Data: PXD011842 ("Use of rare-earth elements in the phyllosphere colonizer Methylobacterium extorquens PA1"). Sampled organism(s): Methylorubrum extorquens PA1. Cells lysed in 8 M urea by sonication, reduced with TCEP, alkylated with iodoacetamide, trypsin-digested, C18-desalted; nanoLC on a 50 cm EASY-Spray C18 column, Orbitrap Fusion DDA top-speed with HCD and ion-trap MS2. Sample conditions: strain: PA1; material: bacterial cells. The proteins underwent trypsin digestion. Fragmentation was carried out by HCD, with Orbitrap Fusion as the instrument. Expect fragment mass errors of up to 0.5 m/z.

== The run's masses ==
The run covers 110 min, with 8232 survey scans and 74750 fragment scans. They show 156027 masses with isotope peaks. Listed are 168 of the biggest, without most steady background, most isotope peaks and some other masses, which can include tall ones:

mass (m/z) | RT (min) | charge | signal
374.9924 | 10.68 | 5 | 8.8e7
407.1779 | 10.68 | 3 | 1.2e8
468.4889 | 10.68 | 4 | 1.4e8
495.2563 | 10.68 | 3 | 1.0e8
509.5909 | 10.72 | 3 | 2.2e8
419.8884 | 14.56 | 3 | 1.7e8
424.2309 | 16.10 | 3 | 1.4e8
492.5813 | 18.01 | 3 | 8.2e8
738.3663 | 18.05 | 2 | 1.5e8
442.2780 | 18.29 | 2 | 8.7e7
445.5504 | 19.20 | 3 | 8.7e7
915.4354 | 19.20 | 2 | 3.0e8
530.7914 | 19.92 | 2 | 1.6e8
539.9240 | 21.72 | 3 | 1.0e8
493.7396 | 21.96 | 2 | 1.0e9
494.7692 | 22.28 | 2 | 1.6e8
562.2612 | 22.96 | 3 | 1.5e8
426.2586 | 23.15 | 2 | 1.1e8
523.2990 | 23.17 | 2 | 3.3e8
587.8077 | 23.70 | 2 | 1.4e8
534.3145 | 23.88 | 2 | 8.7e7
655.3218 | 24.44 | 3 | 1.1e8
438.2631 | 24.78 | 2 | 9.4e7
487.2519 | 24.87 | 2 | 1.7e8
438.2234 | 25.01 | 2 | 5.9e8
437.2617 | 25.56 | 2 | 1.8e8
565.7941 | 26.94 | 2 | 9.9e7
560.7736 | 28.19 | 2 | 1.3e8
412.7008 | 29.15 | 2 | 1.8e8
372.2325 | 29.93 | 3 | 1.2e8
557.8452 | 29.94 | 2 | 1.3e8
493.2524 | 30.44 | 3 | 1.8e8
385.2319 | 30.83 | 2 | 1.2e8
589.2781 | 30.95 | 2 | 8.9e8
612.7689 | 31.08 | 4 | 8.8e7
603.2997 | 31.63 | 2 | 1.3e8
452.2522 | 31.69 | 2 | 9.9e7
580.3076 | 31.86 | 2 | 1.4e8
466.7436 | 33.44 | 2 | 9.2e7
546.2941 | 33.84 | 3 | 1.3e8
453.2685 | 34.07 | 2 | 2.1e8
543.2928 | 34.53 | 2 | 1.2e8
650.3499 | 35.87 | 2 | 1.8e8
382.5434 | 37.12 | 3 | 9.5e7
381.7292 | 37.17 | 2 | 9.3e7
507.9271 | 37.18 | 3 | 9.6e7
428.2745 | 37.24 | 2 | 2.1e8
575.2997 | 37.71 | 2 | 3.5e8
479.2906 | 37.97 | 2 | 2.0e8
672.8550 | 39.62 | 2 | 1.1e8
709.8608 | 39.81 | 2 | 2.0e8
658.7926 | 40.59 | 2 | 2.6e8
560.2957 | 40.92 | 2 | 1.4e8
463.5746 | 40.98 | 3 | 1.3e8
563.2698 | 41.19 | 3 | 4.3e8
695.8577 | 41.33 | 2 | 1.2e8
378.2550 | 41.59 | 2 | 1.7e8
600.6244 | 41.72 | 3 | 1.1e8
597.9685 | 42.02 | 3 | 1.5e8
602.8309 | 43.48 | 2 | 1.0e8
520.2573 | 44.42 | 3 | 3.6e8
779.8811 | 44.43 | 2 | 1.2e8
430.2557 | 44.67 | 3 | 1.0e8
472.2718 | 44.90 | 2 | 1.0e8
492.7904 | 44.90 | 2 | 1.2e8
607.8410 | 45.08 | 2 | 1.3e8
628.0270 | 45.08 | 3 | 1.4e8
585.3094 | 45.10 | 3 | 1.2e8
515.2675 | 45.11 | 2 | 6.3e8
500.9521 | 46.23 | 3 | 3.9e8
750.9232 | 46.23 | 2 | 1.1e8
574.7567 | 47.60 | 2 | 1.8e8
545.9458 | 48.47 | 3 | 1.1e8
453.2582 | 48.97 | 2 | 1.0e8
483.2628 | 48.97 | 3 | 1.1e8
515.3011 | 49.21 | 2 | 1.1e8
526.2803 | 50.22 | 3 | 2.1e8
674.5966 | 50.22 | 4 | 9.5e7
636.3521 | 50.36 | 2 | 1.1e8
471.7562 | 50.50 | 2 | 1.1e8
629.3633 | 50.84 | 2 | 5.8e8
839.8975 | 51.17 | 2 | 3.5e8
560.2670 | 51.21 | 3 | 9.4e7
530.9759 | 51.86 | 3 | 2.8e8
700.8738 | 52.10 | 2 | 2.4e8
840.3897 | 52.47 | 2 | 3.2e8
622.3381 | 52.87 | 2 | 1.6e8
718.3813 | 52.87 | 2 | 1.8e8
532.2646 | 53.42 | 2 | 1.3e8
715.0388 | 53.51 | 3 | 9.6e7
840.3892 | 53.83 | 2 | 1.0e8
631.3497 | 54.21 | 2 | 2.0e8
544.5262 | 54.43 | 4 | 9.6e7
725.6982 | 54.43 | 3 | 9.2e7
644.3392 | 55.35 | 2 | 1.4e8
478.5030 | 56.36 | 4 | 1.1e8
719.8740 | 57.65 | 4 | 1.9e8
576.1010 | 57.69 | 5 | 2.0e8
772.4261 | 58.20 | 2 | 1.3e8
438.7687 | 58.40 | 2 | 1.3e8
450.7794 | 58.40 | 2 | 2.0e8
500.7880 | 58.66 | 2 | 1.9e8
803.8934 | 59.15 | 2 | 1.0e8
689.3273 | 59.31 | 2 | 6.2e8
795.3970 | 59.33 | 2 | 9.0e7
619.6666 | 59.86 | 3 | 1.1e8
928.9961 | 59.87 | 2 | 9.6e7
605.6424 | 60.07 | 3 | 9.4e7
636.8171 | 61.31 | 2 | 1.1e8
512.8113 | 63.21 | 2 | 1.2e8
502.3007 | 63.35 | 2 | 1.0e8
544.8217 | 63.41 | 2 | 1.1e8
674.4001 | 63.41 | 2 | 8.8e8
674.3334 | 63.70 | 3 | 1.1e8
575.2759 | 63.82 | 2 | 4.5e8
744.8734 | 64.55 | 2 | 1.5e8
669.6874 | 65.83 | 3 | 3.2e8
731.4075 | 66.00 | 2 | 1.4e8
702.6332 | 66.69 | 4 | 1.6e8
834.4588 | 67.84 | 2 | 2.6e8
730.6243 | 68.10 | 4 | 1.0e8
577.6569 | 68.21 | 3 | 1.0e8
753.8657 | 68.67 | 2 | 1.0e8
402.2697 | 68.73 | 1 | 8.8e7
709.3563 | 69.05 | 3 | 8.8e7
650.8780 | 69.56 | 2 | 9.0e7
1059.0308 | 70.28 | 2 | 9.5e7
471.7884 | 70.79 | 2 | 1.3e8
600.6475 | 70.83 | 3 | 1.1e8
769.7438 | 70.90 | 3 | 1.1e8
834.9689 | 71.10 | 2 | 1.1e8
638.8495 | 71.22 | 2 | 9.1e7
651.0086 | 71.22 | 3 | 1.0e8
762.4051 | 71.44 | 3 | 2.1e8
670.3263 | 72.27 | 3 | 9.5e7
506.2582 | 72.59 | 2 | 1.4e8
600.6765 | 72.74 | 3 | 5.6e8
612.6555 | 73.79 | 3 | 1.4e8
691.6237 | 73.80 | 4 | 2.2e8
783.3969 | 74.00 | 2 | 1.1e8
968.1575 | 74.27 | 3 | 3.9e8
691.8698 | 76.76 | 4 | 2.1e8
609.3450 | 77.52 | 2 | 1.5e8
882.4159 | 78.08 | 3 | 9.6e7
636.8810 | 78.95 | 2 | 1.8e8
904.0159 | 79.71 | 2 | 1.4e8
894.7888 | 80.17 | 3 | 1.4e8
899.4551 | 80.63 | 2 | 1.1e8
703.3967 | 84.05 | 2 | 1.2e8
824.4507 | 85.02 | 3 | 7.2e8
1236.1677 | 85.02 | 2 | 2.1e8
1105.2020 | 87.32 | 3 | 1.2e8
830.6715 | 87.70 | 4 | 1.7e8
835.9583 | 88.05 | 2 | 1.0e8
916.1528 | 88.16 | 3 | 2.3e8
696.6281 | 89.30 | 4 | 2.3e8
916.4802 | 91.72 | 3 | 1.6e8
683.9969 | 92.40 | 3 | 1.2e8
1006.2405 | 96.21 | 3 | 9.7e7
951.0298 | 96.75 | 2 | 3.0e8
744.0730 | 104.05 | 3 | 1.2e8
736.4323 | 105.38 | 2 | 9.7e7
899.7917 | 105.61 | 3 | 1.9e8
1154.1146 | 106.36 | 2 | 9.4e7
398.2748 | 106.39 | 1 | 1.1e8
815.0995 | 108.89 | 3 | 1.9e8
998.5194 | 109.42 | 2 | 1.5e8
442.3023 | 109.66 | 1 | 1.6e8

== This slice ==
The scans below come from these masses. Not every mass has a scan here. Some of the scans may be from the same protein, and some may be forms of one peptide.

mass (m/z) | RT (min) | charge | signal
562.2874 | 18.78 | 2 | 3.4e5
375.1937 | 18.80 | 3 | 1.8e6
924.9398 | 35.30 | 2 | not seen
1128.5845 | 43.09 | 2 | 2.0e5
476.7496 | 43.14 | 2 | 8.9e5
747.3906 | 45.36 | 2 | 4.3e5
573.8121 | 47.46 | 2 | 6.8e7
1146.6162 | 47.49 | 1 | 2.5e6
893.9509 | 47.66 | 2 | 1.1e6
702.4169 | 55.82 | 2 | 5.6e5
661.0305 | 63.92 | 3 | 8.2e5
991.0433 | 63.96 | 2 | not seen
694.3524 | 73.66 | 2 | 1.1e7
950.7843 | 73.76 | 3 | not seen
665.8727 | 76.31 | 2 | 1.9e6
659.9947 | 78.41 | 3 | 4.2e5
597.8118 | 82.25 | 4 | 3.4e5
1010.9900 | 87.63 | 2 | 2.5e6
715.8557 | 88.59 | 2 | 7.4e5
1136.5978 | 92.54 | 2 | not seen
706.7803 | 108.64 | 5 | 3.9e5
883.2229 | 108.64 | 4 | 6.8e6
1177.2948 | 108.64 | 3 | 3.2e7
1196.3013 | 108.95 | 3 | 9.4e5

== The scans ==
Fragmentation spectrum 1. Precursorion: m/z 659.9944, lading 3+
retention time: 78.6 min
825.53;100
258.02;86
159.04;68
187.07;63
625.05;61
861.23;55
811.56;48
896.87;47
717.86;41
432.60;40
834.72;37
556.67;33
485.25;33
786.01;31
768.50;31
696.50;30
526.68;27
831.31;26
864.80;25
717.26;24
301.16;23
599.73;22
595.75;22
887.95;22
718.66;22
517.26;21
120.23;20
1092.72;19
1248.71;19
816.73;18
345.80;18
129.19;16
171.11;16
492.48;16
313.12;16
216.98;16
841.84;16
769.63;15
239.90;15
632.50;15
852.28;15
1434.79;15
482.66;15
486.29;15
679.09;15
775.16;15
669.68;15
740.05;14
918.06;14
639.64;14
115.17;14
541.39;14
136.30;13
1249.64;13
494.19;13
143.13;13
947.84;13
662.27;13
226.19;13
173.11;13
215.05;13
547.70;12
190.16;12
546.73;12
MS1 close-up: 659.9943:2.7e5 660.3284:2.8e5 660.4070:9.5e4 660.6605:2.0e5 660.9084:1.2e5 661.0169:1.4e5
Possible peptides:
- DAAANTWGVLDVREDFAK	highly likely
Protein: Putative aliphatic sulfonates-binding protein (KEC54_01430, A0AAX3WFX3, Methylorubrum extorquens)
Peak annotations:
825.53 y14 2+
258.02 b3
159.04 imm(W)
187.07 b2
625.05 y11 2+
861.23 y15 2+
896.87 y16 2+
717.86 y12 2+
432.60 y7 2+
768.50 y13 2+
301.16 a4
120.23 imm(F)
1092.72 y9
1248.71 y11
129.19 y1-H2O
1434.79 y12
1249.64 y11 13C
546.73 y9 2+

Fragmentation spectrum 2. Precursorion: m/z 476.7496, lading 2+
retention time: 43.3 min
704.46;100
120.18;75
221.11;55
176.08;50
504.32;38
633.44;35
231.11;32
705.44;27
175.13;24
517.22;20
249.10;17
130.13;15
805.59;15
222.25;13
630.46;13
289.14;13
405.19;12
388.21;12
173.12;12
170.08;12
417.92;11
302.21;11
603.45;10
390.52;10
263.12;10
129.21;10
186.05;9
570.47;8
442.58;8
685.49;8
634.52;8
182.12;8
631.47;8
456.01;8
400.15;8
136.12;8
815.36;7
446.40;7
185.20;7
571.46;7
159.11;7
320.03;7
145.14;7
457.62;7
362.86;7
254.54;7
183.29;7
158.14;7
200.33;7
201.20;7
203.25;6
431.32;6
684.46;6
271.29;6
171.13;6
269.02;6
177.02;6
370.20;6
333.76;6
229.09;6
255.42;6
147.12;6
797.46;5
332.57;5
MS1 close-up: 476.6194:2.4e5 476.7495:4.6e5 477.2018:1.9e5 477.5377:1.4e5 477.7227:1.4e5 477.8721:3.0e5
Possible peptides:
- FTAEVMVR	almost certain
Protein: Putative glycosyl transferase (TK0001_4369, A0A1P8QW98, Methylorubrum extorquens)
Peak annotations:
704.46 y6
221.11 a2
504.32 y4
633.44 y5
231.11 b2-H2O
705.44 y6 13C
175.13 y1
249.10 b2
805.59 y7
405.19 y3
388.21 y3-NH3
302.21 b3-H2O
634.52 y5 13C
320.03 b3
158.14 y1-NH3
431.32 b4-H2O

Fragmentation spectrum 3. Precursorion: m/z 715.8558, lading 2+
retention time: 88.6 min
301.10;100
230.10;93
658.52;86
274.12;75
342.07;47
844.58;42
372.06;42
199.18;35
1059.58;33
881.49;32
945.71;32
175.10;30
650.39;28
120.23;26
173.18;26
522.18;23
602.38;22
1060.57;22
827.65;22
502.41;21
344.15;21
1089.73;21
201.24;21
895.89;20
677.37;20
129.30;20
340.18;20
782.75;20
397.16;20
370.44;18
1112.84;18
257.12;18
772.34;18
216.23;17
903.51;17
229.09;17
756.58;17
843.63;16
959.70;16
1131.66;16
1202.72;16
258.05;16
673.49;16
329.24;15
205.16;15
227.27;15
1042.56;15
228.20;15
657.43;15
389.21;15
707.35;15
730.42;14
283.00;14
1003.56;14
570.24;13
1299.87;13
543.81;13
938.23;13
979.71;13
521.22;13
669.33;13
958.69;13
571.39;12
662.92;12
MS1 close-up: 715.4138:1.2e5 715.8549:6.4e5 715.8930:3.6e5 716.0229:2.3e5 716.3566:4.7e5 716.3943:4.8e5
Possible peptides:
- [Carbamyl]-DAAANTWGVLDVR	highly likely
Protein: Putative aliphatic sulfonates-binding protein (KEC54_01430, A0AAX3WFX3, Methylorubrum extorquens)
Peak annotations:
301.10 b3
230.10 b2
658.52 y6
274.12 y2
844.58 y7
372.06 b4
1059.58 y9
945.71 y8
175.10 y1
1060.57 y9 13C
502.41 y4
344.15 a4
257.12 y2-NH3
1042.56 b10
389.21 y3
283.00 b3-H2O
570.24 b6-NH3

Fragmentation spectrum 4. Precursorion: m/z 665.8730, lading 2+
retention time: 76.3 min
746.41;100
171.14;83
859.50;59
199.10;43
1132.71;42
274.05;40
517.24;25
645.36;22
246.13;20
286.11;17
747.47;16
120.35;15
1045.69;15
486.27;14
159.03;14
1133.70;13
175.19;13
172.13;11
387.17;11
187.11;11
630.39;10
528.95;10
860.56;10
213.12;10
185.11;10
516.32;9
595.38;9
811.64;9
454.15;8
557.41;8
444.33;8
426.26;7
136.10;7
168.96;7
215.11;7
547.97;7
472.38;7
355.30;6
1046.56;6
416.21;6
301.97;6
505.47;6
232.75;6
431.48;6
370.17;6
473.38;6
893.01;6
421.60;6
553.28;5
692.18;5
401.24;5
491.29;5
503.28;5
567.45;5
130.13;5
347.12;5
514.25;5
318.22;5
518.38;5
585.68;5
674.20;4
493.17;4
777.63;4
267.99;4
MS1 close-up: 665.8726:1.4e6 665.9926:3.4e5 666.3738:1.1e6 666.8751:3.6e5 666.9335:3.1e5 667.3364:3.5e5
Possible peptides:
- VVSWITEELVR	almost certain
Protein: Putative glycosyl transferase (TK0001_4369, A0A1P8QW98, Methylorubrum extorquens)
Peak annotations:
746.41 y6
171.14 a2
859.50 y7
199.10 b2
1132.71 y9
274.05 y2
645.36 y5
286.11 b3
747.47 y6 13C
1045.69 y8
159.03 imm(W)
1133.70 y9 13C
175.19 y1
387.17 y3
860.56 y7 13C
516.32 y4
454.15 b4-H2O
557.41 a5
444.33 a4
472.38 b4
1046.56 y8 13C
370.17 y3-NH3

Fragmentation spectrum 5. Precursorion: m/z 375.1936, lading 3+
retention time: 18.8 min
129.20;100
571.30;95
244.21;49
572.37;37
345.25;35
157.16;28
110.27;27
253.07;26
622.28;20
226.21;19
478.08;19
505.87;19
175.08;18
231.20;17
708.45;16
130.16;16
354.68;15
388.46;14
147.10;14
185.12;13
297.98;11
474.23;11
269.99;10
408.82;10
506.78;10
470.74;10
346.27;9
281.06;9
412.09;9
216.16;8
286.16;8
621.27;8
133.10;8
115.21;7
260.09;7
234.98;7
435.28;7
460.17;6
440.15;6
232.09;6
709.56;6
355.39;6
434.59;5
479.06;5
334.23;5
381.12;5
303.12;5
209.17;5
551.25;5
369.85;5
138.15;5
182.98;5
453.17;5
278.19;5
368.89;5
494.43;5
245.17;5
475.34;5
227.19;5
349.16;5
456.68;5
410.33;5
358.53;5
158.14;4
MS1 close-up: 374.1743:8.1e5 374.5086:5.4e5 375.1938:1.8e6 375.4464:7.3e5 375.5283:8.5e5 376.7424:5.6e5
Possible peptides:
- LAAC[Carbamidomethyl]HPEGLR	almost certain
Protein: Putative glycosyl transferase (TK0001_4369, A0A1P8QW98, Methylorubrum extorquens)
Peak annotations:
571.30 y5
572.37 y5 13C
345.25 y3
157.16 a2
505.87 y9 2+
175.08 y1
708.45 y6
354.68 y6 2+
185.12 b2
474.23 y4
286.16 y5 2+
709.56 y6 13C

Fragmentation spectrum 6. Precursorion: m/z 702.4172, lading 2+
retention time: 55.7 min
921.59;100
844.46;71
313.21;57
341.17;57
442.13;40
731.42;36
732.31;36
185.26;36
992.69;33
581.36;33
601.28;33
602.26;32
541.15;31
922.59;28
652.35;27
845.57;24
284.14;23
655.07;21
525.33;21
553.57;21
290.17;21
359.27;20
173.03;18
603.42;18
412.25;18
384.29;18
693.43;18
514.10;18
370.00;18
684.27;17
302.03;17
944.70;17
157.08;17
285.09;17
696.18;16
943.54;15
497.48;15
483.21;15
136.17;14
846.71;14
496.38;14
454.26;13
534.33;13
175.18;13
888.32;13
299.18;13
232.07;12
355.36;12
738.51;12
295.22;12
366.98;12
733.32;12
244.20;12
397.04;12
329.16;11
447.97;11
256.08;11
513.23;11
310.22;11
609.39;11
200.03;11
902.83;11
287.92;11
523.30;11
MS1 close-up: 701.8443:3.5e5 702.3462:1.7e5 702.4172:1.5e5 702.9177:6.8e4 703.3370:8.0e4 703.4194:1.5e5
Possible peptides:
- IAQVAPLAEAVPPK	almost certain
Protein: Putative glycosyl transferase (TK0001_4369, A0A1P8QW98, Methylorubrum extorquens)
Peak annotations:
921.59 y9
313.21 b3
341.17 y3
185.26 b2
992.69 y10
922.59 y9 13C
412.25 b4
384.29 a4
157.08 a2
483.21 b5
295.22 b3-H2O
244.20 y2

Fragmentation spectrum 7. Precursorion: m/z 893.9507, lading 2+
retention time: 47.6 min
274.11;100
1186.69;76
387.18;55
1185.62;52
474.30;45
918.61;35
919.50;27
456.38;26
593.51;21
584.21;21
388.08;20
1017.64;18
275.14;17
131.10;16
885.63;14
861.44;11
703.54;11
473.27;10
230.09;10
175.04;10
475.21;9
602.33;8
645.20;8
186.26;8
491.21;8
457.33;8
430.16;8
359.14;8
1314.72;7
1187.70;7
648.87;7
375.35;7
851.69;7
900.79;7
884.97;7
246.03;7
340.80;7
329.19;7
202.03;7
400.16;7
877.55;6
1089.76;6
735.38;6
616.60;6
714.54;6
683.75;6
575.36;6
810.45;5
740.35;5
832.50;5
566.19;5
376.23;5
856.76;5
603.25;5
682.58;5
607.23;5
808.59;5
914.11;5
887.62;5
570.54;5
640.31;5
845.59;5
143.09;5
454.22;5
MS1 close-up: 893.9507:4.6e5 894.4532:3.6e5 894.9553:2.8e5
Possible peptides:
- [Carbamidomethyl]-TDLSQPAVGSAQAESIR	more likely than not
Protein: Putative aliphatic sulfonates-binding protein (KEC54_01430, A0AAX3WFX3, Methylorubrum extorquens), if the peptide is right
Peak annotations:
274.11 b2
387.18 b3
1185.62 y12
474.30 b4
918.61 y9
456.38 b4-H2O
593.51 y12 2+
584.21 b5-H2O
388.08 b3 13C
1017.64 y10
131.10 a1
861.44 y8
703.54 y6
175.04 y1
475.21 b4 13C
602.33 b5
457.33 b4-H2O 13C
359.14 a3
375.35 y3
884.97 p-H2O 2+
575.36 y5

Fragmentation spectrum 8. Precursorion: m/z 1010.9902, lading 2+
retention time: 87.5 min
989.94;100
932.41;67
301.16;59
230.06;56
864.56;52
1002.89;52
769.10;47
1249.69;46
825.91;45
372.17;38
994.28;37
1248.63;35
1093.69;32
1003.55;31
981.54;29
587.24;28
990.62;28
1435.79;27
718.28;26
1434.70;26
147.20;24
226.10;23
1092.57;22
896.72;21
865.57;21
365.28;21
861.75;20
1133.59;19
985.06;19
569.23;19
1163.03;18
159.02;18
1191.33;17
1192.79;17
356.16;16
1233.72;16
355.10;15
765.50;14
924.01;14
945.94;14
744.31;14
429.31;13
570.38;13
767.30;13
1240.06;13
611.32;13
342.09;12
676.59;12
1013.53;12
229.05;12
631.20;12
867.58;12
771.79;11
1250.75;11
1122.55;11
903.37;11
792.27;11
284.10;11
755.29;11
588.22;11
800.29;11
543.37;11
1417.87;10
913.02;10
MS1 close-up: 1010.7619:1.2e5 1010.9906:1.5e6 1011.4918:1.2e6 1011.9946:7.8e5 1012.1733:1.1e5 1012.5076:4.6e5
Compared with scan 1, this peptide measures about 43.00 Da heavier. Shared peaks include scan 1's y9, y11, y12, y14 2+ and y16 2+. Shifted by that mass: that scan's b2 to 230.06, b3 to 301.16.
Possible peptides:
- [Carbamyl]-DAAANTWGVLDVREDFAK	highly likely
Protein: Putative aliphatic sulfonates-binding protein (KEC54_01430, A0AAX3WFX3, Methylorubrum extorquens)
Peak annotations:
932.41 y17 2+
301.16 b3
230.06 b2
864.56 y7
1002.89 p-NH3 2+
825.91 y14 2+
372.17 b4
1248.63 y11
587.24 b6
1435.79 y12 13C
1434.70 y12
147.20 y1
1092.57 y9
896.72 y16 2+
865.57 y7 13C
365.28 y3
569.23 b6-H2O
765.50 y6
755.29 b7-H2O
588.22 b6 13C

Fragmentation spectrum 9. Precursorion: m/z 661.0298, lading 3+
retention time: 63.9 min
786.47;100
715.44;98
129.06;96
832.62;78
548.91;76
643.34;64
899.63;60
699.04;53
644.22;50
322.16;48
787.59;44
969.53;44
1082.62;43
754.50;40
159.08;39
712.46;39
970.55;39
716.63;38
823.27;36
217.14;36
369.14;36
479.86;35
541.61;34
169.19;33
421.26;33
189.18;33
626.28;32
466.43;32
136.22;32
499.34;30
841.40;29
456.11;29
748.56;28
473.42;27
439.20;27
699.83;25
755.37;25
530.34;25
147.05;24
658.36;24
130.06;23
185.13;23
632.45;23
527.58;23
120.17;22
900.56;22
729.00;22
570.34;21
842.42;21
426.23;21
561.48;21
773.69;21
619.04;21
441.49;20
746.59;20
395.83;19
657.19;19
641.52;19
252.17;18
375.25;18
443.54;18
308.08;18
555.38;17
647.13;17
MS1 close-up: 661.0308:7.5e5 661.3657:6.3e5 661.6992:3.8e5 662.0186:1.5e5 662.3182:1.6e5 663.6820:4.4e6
Possible peptides:
- KYVSAYEQLLAGQGNVLK	almost certain
Protein: Putative glycosyl transferase (TK0001_4369, A0A1P8QW98, Methylorubrum extorquens)
Peak annotations:
786.47 y8
715.44 y7
129.06 y1-H2O
899.63 y9
787.59 y8 13C
969.53 b8
1082.62 b9
712.46 b6
716.63 y7 13C
421.26 b7 2+
136.22 imm(Y)
841.40 b7
473.42 y4
530.34 y5
147.05 y1 or b2 2+
658.36 y6
900.56 y9 13C

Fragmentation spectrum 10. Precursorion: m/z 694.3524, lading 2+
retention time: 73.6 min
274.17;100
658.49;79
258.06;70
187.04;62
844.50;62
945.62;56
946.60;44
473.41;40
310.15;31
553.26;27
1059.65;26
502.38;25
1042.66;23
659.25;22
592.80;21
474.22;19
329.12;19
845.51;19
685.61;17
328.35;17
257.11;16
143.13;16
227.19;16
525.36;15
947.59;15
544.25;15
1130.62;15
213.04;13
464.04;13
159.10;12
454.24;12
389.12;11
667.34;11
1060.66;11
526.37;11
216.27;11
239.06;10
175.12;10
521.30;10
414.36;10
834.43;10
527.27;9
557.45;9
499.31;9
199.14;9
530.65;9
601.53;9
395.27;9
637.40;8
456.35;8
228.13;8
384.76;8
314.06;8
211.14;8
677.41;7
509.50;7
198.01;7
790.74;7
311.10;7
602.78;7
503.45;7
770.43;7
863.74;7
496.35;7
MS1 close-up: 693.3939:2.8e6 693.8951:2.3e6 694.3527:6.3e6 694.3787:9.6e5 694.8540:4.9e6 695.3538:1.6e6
Relative to scan 3, this peptide measures about 43.01 Da lighter. Shared peaks include scan 3's y1, y2, y3, y4, y6, y7, y8 and y9. Shifted by that mass: scan 3's b2 to 187.04, b3 to 258.06, b4 to 329.12.
Possible peptides:
- DAAANTWGVLDVR	almost certain
Protein: Putative aliphatic sulfonates-binding protein (KEC54_01430, A0AAX3WFX3, Methylorubrum extorquens)
Peak annotations:
274.17 y2
658.49 y6
258.06 b3
187.04 b2
844.50 y7
945.62 y8
473.41 y8 2+
1059.65 y9
502.38 y4
329.12 b4
845.51 y7 13C
685.61 p-H2O 2+
257.11 y2-NH3
544.25 b6
1130.62 y10
389.12 y3
1060.66 y9 13C
175.12 y1
530.65 y9 2+
601.53 y5 or y11 2+
503.45 y4 13C
770.43 b8-NH3

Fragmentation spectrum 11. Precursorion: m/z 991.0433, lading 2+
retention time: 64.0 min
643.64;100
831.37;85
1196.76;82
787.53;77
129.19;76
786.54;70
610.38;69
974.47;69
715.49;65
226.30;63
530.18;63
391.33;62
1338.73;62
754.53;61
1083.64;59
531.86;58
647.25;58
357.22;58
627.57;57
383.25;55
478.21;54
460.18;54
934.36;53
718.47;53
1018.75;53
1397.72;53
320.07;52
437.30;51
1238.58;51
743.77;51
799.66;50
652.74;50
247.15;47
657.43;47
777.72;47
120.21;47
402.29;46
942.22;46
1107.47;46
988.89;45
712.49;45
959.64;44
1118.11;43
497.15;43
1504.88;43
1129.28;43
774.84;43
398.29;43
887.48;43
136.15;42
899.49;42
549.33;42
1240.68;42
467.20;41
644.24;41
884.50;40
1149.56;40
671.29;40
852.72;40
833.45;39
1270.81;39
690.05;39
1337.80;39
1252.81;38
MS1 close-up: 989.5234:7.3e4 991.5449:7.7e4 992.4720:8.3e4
Same neutral mass as scan 9, at another charge and at about the same time. Recurring here: that scan's b6, y7, y8 and y9.
Possible peptides:
- KYVSAYEQLLAGQGNVLK	almost certain
Protein: Putative glycosyl transferase (TK0001_4369, A0A1P8QW98, Methylorubrum extorquens)
Peak annotations:
129.19 y1-H2O
786.54 y8
715.49 y7
391.33 b3
478.21 b4
712.49 b6
136.15 imm(Y)
899.49 y9
549.33 b5

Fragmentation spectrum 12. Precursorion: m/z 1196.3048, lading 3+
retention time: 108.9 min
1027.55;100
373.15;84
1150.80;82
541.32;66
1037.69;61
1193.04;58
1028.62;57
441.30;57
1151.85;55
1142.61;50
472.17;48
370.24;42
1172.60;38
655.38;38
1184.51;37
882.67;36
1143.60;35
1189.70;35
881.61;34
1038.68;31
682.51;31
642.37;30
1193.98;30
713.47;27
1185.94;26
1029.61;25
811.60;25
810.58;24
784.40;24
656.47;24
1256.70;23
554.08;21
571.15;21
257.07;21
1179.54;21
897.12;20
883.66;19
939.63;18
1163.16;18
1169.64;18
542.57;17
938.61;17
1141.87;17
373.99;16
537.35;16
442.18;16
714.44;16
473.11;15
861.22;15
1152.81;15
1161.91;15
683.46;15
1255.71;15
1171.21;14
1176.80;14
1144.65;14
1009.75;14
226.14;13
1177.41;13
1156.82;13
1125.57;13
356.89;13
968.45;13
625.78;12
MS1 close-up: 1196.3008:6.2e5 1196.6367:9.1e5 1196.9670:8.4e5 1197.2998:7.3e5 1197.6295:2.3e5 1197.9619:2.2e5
Possible peptides:
- [Carbamidomethyl]-AAGLALQQAGVIPASTDVAAAVEGLIDPQFNPAPTR	about even
Protein: Putative aliphatic sulfonates-binding protein (KEC54_01430, A0AAX3WFX3, Methylorubrum extorquens), if the peptide is right
Peak annotations:
1027.55 y9
373.15 y3
1150.80 b12
541.32 y5
1037.69 b11
1028.62 y9 13C
441.30 b5
1151.85 b12 13C
1142.61 y10
370.24 b4
655.38 y6
1143.60 y10 13C
881.61 b9
1038.68 b11 13C
682.51 b7
713.47 y13 2+
811.60 b17 2+
810.58 b8
257.07 b3
938.61 b10
373.99 y3 13C
442.18 b5 13C
861.22 b18 2+
683.46 b7 13C
1255.71 y11
1125.57 y10-NH3

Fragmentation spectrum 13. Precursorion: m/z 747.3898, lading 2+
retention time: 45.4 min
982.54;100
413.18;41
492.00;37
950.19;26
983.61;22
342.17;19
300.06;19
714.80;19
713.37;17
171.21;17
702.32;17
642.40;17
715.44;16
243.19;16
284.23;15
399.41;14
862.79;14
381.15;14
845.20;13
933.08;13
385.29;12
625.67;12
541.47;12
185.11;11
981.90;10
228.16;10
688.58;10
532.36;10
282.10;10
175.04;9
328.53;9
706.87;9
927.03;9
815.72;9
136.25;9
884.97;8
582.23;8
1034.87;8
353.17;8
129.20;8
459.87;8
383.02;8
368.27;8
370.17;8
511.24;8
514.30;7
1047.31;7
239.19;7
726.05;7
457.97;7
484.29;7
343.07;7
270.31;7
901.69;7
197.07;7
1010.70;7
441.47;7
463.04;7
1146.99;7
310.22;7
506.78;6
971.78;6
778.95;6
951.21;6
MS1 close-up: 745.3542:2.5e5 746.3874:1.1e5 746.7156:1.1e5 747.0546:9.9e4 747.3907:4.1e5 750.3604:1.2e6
Possible peptides:
- AVIEVPGDAPAGGGQR	almost certain
Protein: histidine kinase (KEC54_08210, A0AAX3WMS3, Methylorubrum extorquens)
Peak annotations:
982.54 y11
413.18 b4
492.00 y11 2+
983.61 y11 13C
342.17 y3-H2O
713.37 y8
171.21 b2
642.40 y7
284.23 b3
385.29 a4
541.47 y12 2+
175.04 y1
484.29 a5

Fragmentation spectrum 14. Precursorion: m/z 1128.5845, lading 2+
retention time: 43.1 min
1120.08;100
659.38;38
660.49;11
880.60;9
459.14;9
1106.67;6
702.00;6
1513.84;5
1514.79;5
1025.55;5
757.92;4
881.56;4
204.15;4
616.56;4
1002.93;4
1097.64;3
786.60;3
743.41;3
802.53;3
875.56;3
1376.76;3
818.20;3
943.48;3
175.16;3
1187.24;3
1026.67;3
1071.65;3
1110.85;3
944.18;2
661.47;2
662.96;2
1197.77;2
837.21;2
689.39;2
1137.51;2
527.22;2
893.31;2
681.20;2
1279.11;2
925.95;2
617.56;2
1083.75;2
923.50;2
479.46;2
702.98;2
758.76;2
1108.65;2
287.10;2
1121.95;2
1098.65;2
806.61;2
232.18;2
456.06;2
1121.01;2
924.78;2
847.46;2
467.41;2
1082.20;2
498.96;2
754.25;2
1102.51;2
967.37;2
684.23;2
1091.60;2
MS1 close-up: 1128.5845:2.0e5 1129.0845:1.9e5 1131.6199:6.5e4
Possible peptides:
- QIERTDLSQPAVGSAQAESIR	highly likely
Protein: Putative aliphatic sulfonates-binding protein (KEC54_01430, A0AAX3WFX3, Methylorubrum extorquens)
Peak annotations:
1513.84 y15
1514.79 y15 13C
743.41 b6
943.48 b8
175.16 y1
527.22 b4

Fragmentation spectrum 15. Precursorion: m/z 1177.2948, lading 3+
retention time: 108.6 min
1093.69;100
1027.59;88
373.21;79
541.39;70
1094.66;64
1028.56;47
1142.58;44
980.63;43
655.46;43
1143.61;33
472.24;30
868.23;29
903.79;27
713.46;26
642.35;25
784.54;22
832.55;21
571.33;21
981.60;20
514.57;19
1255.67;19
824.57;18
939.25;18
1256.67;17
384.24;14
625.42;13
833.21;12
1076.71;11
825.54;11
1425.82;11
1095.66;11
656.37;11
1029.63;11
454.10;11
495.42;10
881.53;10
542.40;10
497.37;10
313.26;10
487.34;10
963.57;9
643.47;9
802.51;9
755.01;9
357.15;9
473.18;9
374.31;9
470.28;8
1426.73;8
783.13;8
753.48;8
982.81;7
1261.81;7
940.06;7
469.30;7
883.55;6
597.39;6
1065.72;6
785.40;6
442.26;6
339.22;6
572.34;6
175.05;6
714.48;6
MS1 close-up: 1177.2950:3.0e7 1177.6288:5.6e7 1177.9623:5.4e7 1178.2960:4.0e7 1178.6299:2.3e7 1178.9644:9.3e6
Possible peptides:
- AAGLALQQAGVIPASTDVAAAVEGLIDPQFNPAPTR	almost certain
Protein: Putative aliphatic sulfonates-binding protein (KEC54_01430, A0AAX3WFX3, Methylorubrum extorquens)
Peak annotations:
1093.69 b12
1027.59 y9
373.21 y3
541.39 y5
1094.66 b12 13C
1028.56 y9 13C
1142.58 y10
980.63 b11
655.46 y6
1143.61 y10 13C
868.23 b19 2+
903.79 b20 2+
713.46 y13 2+
784.54 y7-H2O
832.55 b18 2+
981.60 b11 13C
514.57 y9 2+
1255.67 y11
824.57 b9
939.25 b21 2+
1256.67 y11 13C
384.24 b5
625.42 b7
1076.71 b12-NH3
825.54 b9 13C
1425.82 y13
656.37 y6 13C
881.53 b10
542.40 y5 13C
497.37 b6
313.26 b4
963.57 b11-NH3
802.51 y7
374.31 y3 13C
1426.73 y13 13C
783.13 b17 2+
753.48 b8
1261.81 b14
469.30 a6
597.39 a7
1065.72 a12
175.05 y1

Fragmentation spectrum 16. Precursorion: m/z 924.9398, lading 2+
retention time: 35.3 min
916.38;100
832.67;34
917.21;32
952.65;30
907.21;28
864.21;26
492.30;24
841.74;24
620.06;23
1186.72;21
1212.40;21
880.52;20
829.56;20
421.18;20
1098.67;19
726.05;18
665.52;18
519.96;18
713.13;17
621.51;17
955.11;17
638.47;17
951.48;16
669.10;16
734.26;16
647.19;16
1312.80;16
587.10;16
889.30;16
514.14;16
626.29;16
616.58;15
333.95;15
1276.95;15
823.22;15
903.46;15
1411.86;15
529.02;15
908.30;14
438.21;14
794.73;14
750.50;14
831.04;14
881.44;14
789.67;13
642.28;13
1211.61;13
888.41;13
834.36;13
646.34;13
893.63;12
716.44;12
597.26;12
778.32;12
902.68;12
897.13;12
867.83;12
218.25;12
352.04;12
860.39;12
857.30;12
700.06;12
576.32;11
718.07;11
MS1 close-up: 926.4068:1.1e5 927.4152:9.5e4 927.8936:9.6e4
Possible peptides:
- QGHDVTLFASGDSQTSAK	almost certain
Protein: Putative glycosyl transferase (TK0001_4369, A0A1P8QW98, Methylorubrum extorquens)
Peak annotations:
916.38 p-H2O 2+
832.67 y16 2+
952.65 b9-NH3
880.52 y9 or b8-H2O
1098.67 y11
621.51 y6
638.47 b6
951.48 y10
1312.80 y13
1411.86 y14
529.02 b10 2+
438.21 b4
1211.61 y12 or b12-NH3
218.25 y2

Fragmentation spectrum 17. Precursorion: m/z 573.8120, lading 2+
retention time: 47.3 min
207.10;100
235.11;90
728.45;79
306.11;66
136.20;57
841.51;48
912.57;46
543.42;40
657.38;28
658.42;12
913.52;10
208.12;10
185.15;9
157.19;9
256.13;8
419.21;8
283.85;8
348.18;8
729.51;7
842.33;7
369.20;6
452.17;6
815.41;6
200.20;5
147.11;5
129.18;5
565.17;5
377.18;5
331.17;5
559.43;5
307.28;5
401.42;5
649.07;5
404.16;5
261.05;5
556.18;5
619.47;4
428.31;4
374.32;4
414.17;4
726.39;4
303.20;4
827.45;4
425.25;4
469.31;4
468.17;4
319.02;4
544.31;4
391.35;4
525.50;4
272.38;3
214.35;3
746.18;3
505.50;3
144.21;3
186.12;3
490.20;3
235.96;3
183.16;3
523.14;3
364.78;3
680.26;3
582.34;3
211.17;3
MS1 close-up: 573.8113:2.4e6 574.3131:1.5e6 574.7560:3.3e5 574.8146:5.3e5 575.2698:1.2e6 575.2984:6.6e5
Possible peptides:
- AYALANPDALK	almost certain
Protein: Putative aliphatic sulfonates-binding protein (KEC54_01430, A0AAX3WFX3, Methylorubrum extorquens)
Peak annotations:
207.10 a2
235.11 b2
728.45 y7
306.11 b3
136.20 imm(Y)
841.51 y8
912.57 y9
543.42 y5
657.38 y6
658.42 y6 13C
913.52 y9 13C
419.21 b4
729.51 y7 13C
842.33 y8 13C
147.11 y1
129.18 y1-H2O
331.17 y3
428.31 y4-H2O
544.31 y5 13C
391.35 a4
490.20 b5

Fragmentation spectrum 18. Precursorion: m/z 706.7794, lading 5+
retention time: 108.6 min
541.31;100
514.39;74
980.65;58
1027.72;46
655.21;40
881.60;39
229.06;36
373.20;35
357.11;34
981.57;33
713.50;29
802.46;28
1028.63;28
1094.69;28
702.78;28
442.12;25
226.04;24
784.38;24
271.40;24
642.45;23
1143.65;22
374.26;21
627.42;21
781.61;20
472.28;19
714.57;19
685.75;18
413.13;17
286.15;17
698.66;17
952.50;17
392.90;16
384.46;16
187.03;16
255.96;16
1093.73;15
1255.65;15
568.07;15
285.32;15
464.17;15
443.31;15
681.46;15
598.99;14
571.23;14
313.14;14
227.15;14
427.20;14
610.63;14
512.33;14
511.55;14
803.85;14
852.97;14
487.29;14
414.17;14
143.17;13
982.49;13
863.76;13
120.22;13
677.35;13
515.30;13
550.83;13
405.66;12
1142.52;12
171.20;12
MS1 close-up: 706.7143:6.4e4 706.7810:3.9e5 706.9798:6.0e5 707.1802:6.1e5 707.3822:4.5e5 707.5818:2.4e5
Same neutral mass as scan 15, in a different charge state and at about the same time. Recurring here: scan 15's y5, y6, y7, y9, y9 2+, y10, y11 and y13 2+.
Possible peptides:
- AAGLALQQAGVIPASTDVAAAVEGLIDPQFNPAPTR	highly likely
Protein: Putative aliphatic sulfonates-binding protein (KEC54_01430, A0AAX3WFX3, Methylorubrum extorquens)
Peak annotations:
541.31 y5
514.39 y9 2+
980.65 b11
1027.72 y9
655.21 y6
881.60 b10
373.20 y3
981.57 b11 13C
713.50 y13 2+
802.46 y7
1028.63 y9 13C
784.38 y7-H2O
271.40 y5 2+
384.46 b5
1093.73 b12
1255.65 y11
313.14 b4
427.20 y4-NH3
143.17 b2
120.22 imm(F)
1142.52 y10

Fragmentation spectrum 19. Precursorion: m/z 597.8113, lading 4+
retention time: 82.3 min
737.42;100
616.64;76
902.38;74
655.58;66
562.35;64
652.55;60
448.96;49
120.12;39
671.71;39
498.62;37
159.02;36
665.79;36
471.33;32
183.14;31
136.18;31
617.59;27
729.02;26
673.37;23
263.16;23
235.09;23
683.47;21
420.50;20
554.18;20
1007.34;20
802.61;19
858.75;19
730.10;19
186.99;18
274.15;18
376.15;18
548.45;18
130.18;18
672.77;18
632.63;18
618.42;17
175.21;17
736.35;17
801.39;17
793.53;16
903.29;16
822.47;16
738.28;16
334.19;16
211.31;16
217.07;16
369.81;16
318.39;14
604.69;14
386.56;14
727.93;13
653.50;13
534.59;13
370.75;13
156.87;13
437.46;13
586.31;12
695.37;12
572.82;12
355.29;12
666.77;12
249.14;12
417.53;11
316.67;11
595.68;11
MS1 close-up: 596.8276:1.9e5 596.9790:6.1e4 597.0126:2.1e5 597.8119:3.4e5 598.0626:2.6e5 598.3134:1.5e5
Possible peptides:
- FDLPLSGWYWQVGRPDAKPR	almost certain
Protein: histidine kinase (KEC54_08210, A0AAX3WMS3, Methylorubrum extorquens)
Peak annotations:
902.38 y15 2+ or b15 2+
655.58 y11 2+
562.35 y10 2+
448.96 y8 2+
120.12 imm(F)
671.71 y17 3+
159.02 imm(W)
471.33 y4
136.18 imm(Y)
673.37 b6
263.16 b2
235.09 a2
683.47 y6
420.50 y7 2+
1007.34 y17 2+
858.75 y14 2+
376.15 b3
175.21 y1
822.47 y7-NH3
437.46 y11 3+
586.31 y5 or b5
572.82 y14 3+

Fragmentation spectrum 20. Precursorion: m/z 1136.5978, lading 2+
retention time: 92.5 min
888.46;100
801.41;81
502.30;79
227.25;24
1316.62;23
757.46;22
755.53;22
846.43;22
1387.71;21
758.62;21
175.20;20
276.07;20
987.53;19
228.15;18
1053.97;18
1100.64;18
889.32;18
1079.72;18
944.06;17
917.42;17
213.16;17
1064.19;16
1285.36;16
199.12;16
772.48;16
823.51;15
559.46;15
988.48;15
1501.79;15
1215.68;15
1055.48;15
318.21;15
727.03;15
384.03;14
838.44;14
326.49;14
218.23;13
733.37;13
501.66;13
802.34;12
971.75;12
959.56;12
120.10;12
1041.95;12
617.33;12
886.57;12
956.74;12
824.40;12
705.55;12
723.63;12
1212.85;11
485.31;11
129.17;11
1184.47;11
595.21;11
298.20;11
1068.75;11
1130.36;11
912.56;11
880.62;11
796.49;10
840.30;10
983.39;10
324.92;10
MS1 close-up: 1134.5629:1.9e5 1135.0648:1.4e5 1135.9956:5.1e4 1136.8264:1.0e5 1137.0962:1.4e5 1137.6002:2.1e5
Possible peptides:
- LLVFANNLATDLVSPSDPETR	almost certain
Protein: histidine kinase (KEC54_08210, A0AAX3WMS3, Methylorubrum extorquens)
Peak annotations:
888.46 y8
801.41 y7
502.30 y4
227.25 b2
1316.62 y12
755.53 b7-NH3
1387.71 y13
175.20 y1
276.07 y2
987.53 y9
1100.64 y10
889.32 y8 13C
772.48 b7
988.48 y9 13C
1215.68 y11
802.34 y7 13C
120.10 imm(F)
617.33 y5
956.74 b9
485.31 y4-NH3
298.20 a3

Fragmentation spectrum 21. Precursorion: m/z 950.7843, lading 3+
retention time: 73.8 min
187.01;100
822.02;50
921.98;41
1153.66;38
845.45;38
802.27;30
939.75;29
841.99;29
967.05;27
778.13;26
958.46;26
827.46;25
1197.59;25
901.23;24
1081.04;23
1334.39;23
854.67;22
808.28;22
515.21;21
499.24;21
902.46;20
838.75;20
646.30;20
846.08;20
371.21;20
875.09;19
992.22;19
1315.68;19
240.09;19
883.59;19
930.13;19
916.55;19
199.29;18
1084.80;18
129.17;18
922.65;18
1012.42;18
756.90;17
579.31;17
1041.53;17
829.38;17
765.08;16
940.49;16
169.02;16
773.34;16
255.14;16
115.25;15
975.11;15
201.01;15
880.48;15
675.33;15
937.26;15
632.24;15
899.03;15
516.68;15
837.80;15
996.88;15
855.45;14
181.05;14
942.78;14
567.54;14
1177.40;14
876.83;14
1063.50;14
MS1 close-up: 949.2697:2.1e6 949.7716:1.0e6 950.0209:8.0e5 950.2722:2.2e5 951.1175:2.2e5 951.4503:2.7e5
Possible peptides:
- MPAAGAFSPQYGELN[Deamidated]GSAHGPIHVAAMPA	about even
Protein: Putative glycosyl transferase (TK0001_4369, A0A1P8QW98, Methylorubrum extorquens), if the peptide is right
Peak annotations:
187.01 y2
1153.66 y12-H2O
958.46 b10
499.24 b6
646.30 b7
371.21 b4
875.09 y27 3+
1315.68 y14
1012.42 b21-H2O 2+
940.49 b10-H2O

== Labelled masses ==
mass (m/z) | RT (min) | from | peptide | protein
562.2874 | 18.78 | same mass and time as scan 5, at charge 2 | LAAC[Carbamidomethyl]HPEGLR | Putative glycosyl transferase (A0A1P8QW98)
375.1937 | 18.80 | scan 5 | LAAC[Carbamidomethyl]HPEGLR | Putative glycosyl transferase (A0A1P8QW98)
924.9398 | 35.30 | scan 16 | QGHDVTLFASGDSQTSAK | Putative glycosyl transferase (A0A1P8QW98)
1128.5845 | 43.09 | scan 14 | QIERTDLSQPAVGSAQAESIR | Putative aliphatic sulfonates-binding protein (A0AAX3WFX3)
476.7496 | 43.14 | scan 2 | FTAEVMVR | Putative glycosyl transferase (A0A1P8QW98)
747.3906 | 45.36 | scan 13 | AVIEVPGDAPAGGGQR | histidine kinase (A0AAX3WMS3)
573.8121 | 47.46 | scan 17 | AYALANPDALK | Putative aliphatic sulfonates-binding protein (A0AAX3WFX3)
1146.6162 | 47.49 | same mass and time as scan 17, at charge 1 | AYALANPDALK | Putative aliphatic sulfonates-binding protein (A0AAX3WFX3)
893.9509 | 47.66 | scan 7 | [Carbamidomethyl]-TDLSQPAVGSAQAESIR (uncertain) | Putative aliphatic sulfonates-binding protein (A0AAX3WFX3), if the peptide is right
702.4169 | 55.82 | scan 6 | IAQVAPLAEAVPPK | Putative glycosyl transferase (A0A1P8QW98)
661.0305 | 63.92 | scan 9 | KYVSAYEQLLAGQGNVLK | Putative glycosyl transferase (A0A1P8QW98)
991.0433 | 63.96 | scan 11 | KYVSAYEQLLAGQGNVLK | Putative glycosyl transferase (A0A1P8QW98)
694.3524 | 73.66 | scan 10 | DAAANTWGVLDVR | Putative aliphatic sulfonates-binding protein (A0AAX3WFX3)
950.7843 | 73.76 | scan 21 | MPAAGAFSPQYGELN[Deamidated]GSAHGPIHVAAMPA (only a guess) | Putative glycosyl transferase (A0A1P8QW98), if the peptide is right
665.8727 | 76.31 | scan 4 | VVSWITEELVR | Putative glycosyl transferase (A0A1P8QW98)
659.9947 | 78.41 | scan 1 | DAAANTWGVLDVREDFAK | Putative aliphatic sulfonates-binding protein (A0AAX3WFX3)
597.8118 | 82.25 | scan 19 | FDLPLSGWYWQVGRPDAKPR | histidine kinase (A0AAX3WMS3)
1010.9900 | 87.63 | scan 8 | [Carbamyl]-DAAANTWGVLDVREDFAK | Putative aliphatic sulfonates-binding protein (A0AAX3WFX3)
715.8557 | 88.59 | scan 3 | [Carbamyl]-DAAANTWGVLDVR | Putative aliphatic sulfonates-binding protein (A0AAX3WFX3)
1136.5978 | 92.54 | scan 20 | LLVFANNLATDLVSPSDPETR | histidine kinase (A0AAX3WMS3)
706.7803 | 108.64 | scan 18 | AAGLALQQAGVIPASTDVAAAVEGLIDPQFNPAPTR | Putative aliphatic sulfonates-binding protein (A0AAX3WFX3)
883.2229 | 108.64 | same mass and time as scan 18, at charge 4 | AAGLALQQAGVIPASTDVAAAVEGLIDPQFNPAPTR | Putative aliphatic sulfonates-binding protein (A0AAX3WFX3)
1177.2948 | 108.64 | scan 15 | AAGLALQQAGVIPASTDVAAAVEGLIDPQFNPAPTR | Putative aliphatic sulfonates-binding protein (A0AAX3WFX3)
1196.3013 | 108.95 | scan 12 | [Carbamidomethyl]-AAGLALQQAGVIPASTDVAAAVEGLIDPQFNPAPTR (only a guess) | Putative aliphatic sulfonates-binding protein (A0AAX3WFX3), if the peptide is right

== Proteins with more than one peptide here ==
- Scans 1, 3, 8, 10, 14, 15, 17 and 18: 5 peptides of Putative aliphatic sulfonates-binding protein (KEC54_01430, A0AAX3WFX3, Methylorubrum extorquens). These scans cover residues 206-223, 241-251 and 268-324 of its 324 residues. Scans 7 and 12 may belong here too.
- Scans 2, 4, 5, 6, 9, 11 and 16: 6 peptides of Putative glycosyl transferase (TK0001_4369, A0A1P8QW98, Methylorubrum extorquens). These scans cover residues 3-16, 24-62 and 323-348 of its 377 residues. Scan 21 may belong here too.
- Scans 13, 19 and 20: 3 peptides of histidine kinase (KEC54_08210, A0AAX3WMS3, Methylorubrum extorquens). These scans cover residues 54-74, 83-102 and 456-471 of its 471 residues.